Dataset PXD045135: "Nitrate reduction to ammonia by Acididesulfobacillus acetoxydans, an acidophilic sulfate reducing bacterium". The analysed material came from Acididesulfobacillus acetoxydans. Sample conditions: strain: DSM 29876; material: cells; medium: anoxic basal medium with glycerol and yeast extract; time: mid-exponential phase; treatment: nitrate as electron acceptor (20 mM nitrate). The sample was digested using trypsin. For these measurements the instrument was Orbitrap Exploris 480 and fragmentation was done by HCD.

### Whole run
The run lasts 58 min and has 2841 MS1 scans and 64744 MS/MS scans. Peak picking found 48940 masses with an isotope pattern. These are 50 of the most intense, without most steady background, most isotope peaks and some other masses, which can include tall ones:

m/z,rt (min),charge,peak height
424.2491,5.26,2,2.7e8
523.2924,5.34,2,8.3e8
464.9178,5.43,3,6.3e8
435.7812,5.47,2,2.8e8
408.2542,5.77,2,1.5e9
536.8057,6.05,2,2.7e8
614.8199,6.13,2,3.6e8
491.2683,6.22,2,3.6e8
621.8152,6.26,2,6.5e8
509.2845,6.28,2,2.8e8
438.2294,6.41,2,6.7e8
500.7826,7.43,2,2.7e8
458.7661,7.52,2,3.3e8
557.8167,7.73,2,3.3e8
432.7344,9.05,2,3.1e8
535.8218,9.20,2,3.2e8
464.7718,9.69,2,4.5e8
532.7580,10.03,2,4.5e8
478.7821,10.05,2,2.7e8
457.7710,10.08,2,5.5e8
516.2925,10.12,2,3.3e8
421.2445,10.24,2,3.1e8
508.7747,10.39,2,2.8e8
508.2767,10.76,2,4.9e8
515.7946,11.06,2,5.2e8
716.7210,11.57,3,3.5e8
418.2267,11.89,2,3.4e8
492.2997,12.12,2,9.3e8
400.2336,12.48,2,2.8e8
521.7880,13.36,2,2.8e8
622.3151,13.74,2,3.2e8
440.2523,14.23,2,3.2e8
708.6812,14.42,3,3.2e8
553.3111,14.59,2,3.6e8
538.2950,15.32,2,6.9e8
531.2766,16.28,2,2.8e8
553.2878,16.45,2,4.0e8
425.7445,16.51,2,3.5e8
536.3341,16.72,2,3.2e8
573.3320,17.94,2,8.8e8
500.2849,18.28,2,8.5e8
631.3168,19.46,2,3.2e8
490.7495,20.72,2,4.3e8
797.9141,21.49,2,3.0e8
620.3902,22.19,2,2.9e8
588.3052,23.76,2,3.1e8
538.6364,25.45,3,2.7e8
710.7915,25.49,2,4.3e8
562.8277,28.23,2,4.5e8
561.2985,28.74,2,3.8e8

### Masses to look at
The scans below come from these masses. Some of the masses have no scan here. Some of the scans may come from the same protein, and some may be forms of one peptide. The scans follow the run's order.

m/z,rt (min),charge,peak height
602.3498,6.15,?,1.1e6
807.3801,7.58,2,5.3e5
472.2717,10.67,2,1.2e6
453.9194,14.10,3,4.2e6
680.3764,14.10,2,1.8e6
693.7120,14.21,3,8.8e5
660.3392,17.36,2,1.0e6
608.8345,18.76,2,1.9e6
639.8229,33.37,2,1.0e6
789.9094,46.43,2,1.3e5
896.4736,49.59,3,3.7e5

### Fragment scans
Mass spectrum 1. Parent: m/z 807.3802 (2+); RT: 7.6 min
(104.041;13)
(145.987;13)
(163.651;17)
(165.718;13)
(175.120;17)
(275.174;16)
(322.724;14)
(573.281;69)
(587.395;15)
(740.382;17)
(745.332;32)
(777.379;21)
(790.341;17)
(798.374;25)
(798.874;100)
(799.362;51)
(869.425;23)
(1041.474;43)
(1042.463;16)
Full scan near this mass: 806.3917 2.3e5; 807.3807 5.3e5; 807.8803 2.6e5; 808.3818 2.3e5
Matched peaks: 175.120 -> y1, 740.382 -> y7, 869.425 -> y8, 1041.474 -> y10, 573.281 -> b5, 745.332 -> b7, 798.374 -> precursor-H2O 2+
First choice: RMVADGDEIGSHGNR (prob. 0.90)
From: Glycoside hydrolase/deacetylase, beta/alpha-barrel (DEACI_1891, A0A8S0XWS8)

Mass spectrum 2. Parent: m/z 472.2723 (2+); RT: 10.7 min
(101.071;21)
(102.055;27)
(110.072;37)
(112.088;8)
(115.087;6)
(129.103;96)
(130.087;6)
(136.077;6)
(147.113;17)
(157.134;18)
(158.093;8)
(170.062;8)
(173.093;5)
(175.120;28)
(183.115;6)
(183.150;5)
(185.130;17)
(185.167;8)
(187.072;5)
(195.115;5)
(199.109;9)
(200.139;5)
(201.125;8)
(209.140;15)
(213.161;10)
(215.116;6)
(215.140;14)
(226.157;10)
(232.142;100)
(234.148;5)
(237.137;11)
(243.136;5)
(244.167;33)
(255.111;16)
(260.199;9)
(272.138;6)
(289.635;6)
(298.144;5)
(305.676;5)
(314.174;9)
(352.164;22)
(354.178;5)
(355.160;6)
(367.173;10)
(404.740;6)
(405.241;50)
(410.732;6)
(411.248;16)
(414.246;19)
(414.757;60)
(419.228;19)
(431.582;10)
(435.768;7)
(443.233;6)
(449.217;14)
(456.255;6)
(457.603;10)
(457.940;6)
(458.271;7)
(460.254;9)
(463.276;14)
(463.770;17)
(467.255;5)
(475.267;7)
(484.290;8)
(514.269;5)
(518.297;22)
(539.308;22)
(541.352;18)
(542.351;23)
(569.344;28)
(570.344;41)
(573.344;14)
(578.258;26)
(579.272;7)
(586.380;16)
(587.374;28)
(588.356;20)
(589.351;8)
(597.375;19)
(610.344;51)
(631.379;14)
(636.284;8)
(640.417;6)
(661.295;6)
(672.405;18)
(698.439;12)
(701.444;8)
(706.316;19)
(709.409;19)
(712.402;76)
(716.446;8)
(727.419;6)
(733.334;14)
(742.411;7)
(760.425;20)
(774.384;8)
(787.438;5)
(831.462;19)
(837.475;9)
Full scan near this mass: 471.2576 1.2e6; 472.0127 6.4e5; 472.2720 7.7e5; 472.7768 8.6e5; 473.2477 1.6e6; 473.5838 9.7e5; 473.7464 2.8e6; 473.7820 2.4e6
Matched peaks: 175.120 -> y1, 232.142 -> y2, 460.254 -> y4, 573.344 -> y5, 672.405 -> y6, 414.757 -> y7 2+, 272.138 -> b2, 484.290 -> b4, 597.375 -> b5, 712.402 -> b6, 158.093 -> y1-NH3, 215.116 -> y2-NH3, 255.111 -> b2-NH3, 354.178 -> b3-NH3, 112.088 -> imm R-NH3
First choice: DRVLLDGR (prob. 0.99)
From: L-seryl-tRNA(Sec) selenium transferase (selA, A0A8S0Y4G9)
Likely interfering peptide: HVDPEQVAQHVR [z=3] - 237.137 -> b2, 352.164 -> b3, 411.248 -> y3, 449.217 -> b4, 539.308 -> y4, 578.258 -> b5, 610.344 -> y5, 706.316 -> b6, 709.409 -> y6, 837.475 -> y7

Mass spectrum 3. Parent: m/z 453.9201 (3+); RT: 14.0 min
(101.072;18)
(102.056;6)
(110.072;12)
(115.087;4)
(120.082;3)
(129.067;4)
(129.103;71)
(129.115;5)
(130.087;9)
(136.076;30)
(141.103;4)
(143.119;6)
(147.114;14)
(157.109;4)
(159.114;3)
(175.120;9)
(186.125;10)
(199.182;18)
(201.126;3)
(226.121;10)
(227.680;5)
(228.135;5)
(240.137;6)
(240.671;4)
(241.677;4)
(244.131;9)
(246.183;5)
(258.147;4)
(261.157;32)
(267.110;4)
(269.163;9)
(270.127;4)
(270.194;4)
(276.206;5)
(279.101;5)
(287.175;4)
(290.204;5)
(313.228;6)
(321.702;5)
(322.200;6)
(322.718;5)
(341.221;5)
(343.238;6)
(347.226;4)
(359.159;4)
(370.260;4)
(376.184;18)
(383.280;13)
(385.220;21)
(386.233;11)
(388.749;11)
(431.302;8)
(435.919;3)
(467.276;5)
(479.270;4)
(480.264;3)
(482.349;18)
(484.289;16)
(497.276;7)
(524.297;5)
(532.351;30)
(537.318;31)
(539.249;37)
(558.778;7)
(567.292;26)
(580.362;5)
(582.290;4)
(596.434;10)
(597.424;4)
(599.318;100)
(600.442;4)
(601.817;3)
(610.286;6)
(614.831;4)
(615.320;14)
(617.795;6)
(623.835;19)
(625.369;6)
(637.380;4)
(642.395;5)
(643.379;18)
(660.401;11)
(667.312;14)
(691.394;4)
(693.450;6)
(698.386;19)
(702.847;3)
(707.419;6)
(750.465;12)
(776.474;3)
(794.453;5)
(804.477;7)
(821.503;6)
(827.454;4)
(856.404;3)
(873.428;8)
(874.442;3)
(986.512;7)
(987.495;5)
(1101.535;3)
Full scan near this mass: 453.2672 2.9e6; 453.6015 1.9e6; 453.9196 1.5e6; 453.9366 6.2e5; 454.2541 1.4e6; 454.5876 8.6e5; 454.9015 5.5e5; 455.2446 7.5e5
Matched peaks: 147.114 -> y1, 261.157 -> y2, 376.184 -> y3, 539.249 -> y4, 270.127 -> y4 2+, 610.286 -> y5, 667.312 -> y6, 567.292 -> y10 2+, 623.835 -> y11 2+, 383.280 -> b3, 482.349 -> b4, 241.677 -> b4 2+, 290.204 -> b5 2+, 693.450 -> b6, 347.226 -> b6 2+, 750.465 -> b7, 821.503 -> b8, 129.103 -> y1-H2O, 130.087 -> y1-NH3, 244.131 -> y2-NH3, 359.159 -> y3-NH3, 558.778 -> y10-NH3 2+, 614.831 -> y11-H2O 2+, 615.320 -> y11-NH3 2+, 804.477 -> b8-NH3, 199.182 -> a2, 467.276 -> RVPN internal, 129.115 -> imm R, 136.076 -> imm Y
First choice: LIRVPNGAYDNK (prob. 0.99)
From: Glycoside hydrolase/deacetylase, beta/alpha-barrel (DEACI_1891, A0A8S0XWS8)
Likely interfering peptide: RIDVDVQTGKVK [z=3] - 246.183 -> y2, 270.194 -> b2, 385.220 -> b3, 431.302 -> y4, 484.289 -> b4, 532.351 -> y5, 599.318 -> b5, 698.386 -> b6

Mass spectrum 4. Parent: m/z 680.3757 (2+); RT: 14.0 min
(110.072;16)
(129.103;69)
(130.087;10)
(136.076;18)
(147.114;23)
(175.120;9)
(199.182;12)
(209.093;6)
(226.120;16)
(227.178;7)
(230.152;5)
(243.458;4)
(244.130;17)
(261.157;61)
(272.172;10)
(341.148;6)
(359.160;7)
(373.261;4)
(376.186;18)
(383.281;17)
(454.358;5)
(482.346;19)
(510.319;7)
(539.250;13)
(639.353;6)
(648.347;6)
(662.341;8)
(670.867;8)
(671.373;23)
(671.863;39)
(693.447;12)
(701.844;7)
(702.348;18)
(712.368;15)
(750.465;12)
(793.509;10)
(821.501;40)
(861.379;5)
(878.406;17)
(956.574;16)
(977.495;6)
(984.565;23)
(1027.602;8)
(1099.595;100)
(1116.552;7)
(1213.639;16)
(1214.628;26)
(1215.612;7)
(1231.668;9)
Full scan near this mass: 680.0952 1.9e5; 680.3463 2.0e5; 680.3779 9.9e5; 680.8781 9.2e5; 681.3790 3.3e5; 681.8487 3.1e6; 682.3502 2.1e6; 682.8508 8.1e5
Same neutral mass as scan 3, at another charge and at about the same time. Recurring here: that scan's b4, b6, b7, b8, y1, y2, y3 and y4.
Matched peaks: 147.114 -> y1, 261.157 -> y2, 376.186 -> y3, 539.250 -> y4, 878.406 -> y8, 227.178 -> b2, 383.281 -> b3, 482.346 -> b4, 693.447 -> b6, 750.465 -> b7, 821.501 -> b8, 984.565 -> b9, 1099.595 -> b10, 1213.639 -> b11, 129.103 -> y1-H2O, 130.087 -> y1-NH3, 244.130 -> y2-NH3, 359.160 -> y3-NH3, 861.379 -> y8-NH3, 1116.552 -> y10-NH3, 199.182 -> a2, 793.509 -> a8, 956.574 -> a9, 671.373 -> precursor-H2O 2+, 671.863 -> precursor-NH3 2+, 136.076 -> imm Y
First choice: LIRVPNGAYDNK (prob. 0.99)
From: Glycoside hydrolase/deacetylase, beta/alpha-barrel (DEACI_1891, A0A8S0XWS8)

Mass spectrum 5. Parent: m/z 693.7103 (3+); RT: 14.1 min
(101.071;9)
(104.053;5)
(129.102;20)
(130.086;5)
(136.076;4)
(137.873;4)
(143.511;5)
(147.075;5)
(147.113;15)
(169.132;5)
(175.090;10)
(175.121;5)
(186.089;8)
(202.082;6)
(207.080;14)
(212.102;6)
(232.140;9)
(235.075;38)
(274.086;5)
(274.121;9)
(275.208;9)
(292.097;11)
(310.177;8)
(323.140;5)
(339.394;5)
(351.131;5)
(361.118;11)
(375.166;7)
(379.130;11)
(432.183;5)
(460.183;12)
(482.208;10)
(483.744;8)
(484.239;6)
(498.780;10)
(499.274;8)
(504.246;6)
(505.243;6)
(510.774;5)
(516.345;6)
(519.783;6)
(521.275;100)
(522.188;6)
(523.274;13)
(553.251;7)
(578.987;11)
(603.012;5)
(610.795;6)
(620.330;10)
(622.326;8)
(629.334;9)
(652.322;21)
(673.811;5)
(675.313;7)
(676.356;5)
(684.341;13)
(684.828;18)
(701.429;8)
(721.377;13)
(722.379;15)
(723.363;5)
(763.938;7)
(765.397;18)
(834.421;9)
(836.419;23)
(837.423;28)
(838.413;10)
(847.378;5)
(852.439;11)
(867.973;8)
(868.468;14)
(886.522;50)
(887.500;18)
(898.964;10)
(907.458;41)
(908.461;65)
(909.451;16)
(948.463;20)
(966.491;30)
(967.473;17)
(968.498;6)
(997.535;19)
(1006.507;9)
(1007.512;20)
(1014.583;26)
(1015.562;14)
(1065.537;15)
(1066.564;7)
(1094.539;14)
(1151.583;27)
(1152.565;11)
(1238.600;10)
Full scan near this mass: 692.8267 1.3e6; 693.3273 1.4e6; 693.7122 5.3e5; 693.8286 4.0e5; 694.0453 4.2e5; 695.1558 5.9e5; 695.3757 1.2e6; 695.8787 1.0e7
Matched peaks: 147.113 -> y1, 275.208 -> y2, 516.345 -> y4, 701.429 -> y6, 886.522 -> y8, 1014.583 -> y9, 763.938 -> y14 2+, 867.973 -> y16 2+, 274.121 -> b3, 553.251 -> b6, 652.322 -> b7, 765.397 -> b8, 852.439 -> b9, 966.491 -> b10, 483.744 -> b10 2+, 1065.537 -> b11, 129.102 -> y1-H2O, 130.086 -> y1-NH3, 997.535 -> y9-NH3, 499.274 -> y9-NH3 2+, 834.421 -> b9-H2O, 948.463 -> b10-H2O, 837.423 -> b17-H2O 2+, 175.090 -> a2, 101.071 -> imm Q, 104.053 -> imm M, 868.468 -> y16 2+ isotope
First choice: MAAAHAVLSNVQGQNAQLKK (prob. 0.99)
From: DUF881 domain-containing protein (DEACI_0546, A0A8S0WE76)
Likely interfering peptide: M(+15.99)SGSVADTVPNYK [z=2] - 235.075 -> b2, 292.097 -> b3, 310.177 -> y2, 379.130 -> b4, 521.275 -> y4, 836.419 -> y7

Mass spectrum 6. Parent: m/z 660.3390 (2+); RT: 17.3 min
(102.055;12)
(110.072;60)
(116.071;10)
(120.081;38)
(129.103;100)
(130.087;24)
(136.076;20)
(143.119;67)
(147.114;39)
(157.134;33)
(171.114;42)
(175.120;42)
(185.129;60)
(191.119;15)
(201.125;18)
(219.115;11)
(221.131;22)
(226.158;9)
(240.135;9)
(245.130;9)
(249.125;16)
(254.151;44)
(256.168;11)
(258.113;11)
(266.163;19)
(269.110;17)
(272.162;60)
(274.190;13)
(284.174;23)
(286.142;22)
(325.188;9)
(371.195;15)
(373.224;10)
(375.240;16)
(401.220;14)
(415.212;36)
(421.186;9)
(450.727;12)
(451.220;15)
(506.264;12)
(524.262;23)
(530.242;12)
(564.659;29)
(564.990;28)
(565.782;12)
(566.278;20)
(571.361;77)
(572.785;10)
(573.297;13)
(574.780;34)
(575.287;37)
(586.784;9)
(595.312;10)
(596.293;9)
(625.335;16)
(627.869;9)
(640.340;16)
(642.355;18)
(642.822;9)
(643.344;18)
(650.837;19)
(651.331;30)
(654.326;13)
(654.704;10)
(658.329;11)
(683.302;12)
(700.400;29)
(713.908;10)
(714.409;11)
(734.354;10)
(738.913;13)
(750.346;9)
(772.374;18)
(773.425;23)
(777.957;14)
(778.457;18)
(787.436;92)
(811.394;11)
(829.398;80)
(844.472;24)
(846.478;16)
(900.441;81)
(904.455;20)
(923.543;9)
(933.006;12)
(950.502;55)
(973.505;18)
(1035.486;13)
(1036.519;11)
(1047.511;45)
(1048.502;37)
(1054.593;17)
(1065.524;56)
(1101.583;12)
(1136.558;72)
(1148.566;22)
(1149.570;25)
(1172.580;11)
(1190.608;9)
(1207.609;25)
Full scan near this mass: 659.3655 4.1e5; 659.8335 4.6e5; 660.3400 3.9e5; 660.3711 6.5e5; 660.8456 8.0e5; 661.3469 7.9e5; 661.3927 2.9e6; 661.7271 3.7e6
Matched peaks: 175.120 -> y1, 773.425 -> y7, 844.472 -> y8, 973.505 -> y9, 1101.583 -> y11, 1172.580 -> y12, 219.115 -> b2, 191.119 -> a2, 651.331 -> precursor-H2O 2+, 102.055 -> imm E, 120.081 -> imm F
First choice: FAGAEAISVNGQR (prob. 0.60)
From: DUF881 domain-containing protein (DEACI_0546, A0A8S0WE76), if the peptide is right

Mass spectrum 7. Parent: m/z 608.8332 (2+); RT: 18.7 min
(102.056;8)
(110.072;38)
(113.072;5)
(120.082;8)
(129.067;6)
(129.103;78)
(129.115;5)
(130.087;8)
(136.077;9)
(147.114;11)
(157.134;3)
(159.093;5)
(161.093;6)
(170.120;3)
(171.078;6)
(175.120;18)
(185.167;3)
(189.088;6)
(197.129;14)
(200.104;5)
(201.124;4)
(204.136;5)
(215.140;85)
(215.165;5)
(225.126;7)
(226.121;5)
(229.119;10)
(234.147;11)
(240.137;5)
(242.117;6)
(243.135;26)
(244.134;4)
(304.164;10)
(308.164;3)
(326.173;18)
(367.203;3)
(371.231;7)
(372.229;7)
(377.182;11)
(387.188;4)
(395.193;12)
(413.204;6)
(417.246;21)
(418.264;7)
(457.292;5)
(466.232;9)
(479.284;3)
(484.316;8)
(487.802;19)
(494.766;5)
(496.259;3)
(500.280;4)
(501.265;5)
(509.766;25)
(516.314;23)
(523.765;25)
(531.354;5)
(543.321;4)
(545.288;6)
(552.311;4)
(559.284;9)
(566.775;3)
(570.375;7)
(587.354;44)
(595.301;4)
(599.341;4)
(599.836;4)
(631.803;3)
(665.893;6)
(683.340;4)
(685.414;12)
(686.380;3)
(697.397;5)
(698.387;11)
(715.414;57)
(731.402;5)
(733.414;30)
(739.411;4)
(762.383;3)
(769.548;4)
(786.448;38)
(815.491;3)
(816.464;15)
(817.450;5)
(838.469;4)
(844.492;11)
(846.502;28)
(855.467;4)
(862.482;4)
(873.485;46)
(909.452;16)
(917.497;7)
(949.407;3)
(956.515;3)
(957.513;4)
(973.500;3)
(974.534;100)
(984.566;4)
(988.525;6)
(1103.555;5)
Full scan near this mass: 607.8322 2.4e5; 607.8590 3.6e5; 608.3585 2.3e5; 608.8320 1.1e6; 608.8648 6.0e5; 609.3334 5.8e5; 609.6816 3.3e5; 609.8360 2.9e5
Matched peaks: 175.120 -> y1, 304.164 -> y2, 417.246 -> y3, 516.314 -> y4, 587.354 -> y5, 715.414 -> y6, 786.448 -> y7, 873.485 -> y8, 974.534 -> y9, 243.135 -> b2, 697.397 -> y6-H2O, 698.387 -> y6-NH3, 855.467 -> y8-H2O, 956.515 -> y9-H2O, 957.513 -> y9-NH3, 225.126 -> b2-H2O, 326.173 -> b3-H2O, 413.204 -> b4-H2O, 683.340 -> b7-H2O, 102.056 -> a1, 215.140 -> a2, 599.836 -> precursor-H2O 2+, 161.093 -> TS-CO internal, 171.078 -> TS-H2O internal, 189.088 -> TS internal, 200.104 -> AQ internal, 129.115 -> imm R
First choice: EITSAQAVLER (prob. 0.99)
From: Glycoside hydrolase/deacetylase, beta/alpha-barrel (DEACI_1891, A0A8S0XWS8)

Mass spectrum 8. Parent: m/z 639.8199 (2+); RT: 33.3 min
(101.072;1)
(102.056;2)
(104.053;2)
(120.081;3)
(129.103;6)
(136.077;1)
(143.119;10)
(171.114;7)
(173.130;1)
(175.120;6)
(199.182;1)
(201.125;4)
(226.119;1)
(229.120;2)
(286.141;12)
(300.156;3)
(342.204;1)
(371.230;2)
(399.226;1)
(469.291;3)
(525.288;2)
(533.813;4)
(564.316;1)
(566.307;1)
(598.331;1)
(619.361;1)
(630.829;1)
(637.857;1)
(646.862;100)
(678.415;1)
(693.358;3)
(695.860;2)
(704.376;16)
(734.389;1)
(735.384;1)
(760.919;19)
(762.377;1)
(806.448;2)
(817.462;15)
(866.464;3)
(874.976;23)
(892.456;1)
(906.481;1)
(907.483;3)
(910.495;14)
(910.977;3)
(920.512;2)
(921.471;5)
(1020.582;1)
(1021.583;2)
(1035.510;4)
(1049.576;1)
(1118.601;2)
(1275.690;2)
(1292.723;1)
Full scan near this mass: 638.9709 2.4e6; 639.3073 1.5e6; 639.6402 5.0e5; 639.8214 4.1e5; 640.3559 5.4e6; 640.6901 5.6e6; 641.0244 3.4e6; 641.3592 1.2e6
Matched peaks: 175.120 -> y1, 564.316 -> y4, 693.358 -> y5, 806.448 -> y6, 921.471 -> y7, 1035.510 -> y8, 226.119 -> b3-H2O, 102.056 -> imm E, 120.081 -> imm F
First choice: GSVNDLEEFLR (prob. 0.90)
From: L-seryl-tRNA(Sec) selenium transferase (selA, A0A8S0Y4G9)

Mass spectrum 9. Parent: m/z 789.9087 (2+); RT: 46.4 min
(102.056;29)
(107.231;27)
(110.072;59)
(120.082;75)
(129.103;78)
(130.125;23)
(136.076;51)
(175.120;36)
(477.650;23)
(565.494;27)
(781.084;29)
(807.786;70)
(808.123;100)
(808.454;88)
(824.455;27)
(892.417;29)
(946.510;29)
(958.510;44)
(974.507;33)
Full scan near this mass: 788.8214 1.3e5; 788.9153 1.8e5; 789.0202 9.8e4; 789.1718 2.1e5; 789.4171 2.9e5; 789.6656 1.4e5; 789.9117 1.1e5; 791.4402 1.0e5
Matched peaks: no assignments
First choice: unidentified

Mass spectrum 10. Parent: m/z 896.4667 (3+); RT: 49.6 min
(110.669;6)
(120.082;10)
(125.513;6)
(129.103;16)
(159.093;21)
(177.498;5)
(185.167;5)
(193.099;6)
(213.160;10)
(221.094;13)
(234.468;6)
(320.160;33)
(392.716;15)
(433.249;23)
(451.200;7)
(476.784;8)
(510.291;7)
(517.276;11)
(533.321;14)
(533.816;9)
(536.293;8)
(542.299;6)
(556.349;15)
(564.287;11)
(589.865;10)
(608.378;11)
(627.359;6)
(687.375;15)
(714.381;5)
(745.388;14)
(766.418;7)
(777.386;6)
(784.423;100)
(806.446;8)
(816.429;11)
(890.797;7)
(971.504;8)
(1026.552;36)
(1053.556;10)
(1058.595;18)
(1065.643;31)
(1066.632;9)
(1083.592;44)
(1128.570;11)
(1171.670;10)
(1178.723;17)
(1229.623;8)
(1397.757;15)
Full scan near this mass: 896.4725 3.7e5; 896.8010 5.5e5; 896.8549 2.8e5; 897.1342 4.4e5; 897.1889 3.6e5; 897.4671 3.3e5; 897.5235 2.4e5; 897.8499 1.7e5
Matched peaks: 687.375 -> y6, 784.423 -> y7, 392.716 -> y7 2+, 1128.570 -> y10, 1229.623 -> y11, 221.094 -> b2, 320.160 -> b3, 433.249 -> b4, 564.287 -> b5, 1058.595 -> b10, 1171.670 -> b11, 129.103 -> y1-H2O, 766.418 -> y7-H2O, 1053.556 -> y9-H2O, 193.099 -> a2, 536.293 -> a5, 890.797 -> precursor-NH3 3+, 185.167 -> VL-CO internal, 213.160 -> VL internal, 608.378 -> PVGQLL internal, 159.093 -> imm W
First choice: GYVLMPVGQLLSEATGTWPPESNLK (prob. 0.90)
From: Glycoside hydrolase/deacetylase, beta/alpha-barrel (DEACI_1891, A0A8S0XWS8)
Likely interfering peptide: KISQVPELGIILGSGLGPLAEVVENR [z=3] - 517.276 -> y4, 556.349 -> b5, 745.388 -> y6, 816.429 -> y7, 1065.643 -> b10, 1083.592 -> y10, 1178.723 -> b11

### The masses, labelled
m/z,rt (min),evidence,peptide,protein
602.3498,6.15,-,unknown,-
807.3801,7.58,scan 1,RMVADGDEIGSHGNR,"Glycoside hydrolase/deacetylase, beta/alpha-barrel (A0A8S0XWS8)"
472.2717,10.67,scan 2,DRVLLDGR,selA
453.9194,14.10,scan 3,LIRVPNGAYDNK,"Glycoside hydrolase/deacetylase, beta/alpha-barrel (A0A8S0XWS8)"
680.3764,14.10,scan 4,LIRVPNGAYDNK,"Glycoside hydrolase/deacetylase, beta/alpha-barrel (A0A8S0XWS8)"
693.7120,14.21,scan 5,MAAAHAVLSNVQGQNAQLKK,DUF881 domain-containing protein (A0A8S0WE76)
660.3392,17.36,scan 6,FAGAEAISVNGQR (uncertain),"DUF881 domain-containing protein (A0A8S0WE76), if the peptide is right"
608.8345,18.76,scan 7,EITSAQAVLER,"Glycoside hydrolase/deacetylase, beta/alpha-barrel (A0A8S0XWS8)"
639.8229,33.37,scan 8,GSVNDLEEFLR,selA
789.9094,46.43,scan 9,unknown,-
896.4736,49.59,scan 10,GYVLMPVGQLLSEATGTWPPESNLK,"Glycoside hydrolase/deacetylase, beta/alpha-barrel (A0A8S0XWS8)"

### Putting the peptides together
- Scans 1, 3, 4, 7 and 10: 4 peptides of Glycoside hydrolase/deacetylase, beta/alpha-barrel (DEACI_1891, A0A8S0XWS8). These scans cover residues 97-111, 126-136, 144-155 and 231-255 of its 281 residues.
- Scans 2 and 8: 2 peptides of L-seryl-tRNA(Sec) selenium transferase (selA, A0A8S0Y4G9). These scans cover residues 461-471 and 484-491 of its 509 residues.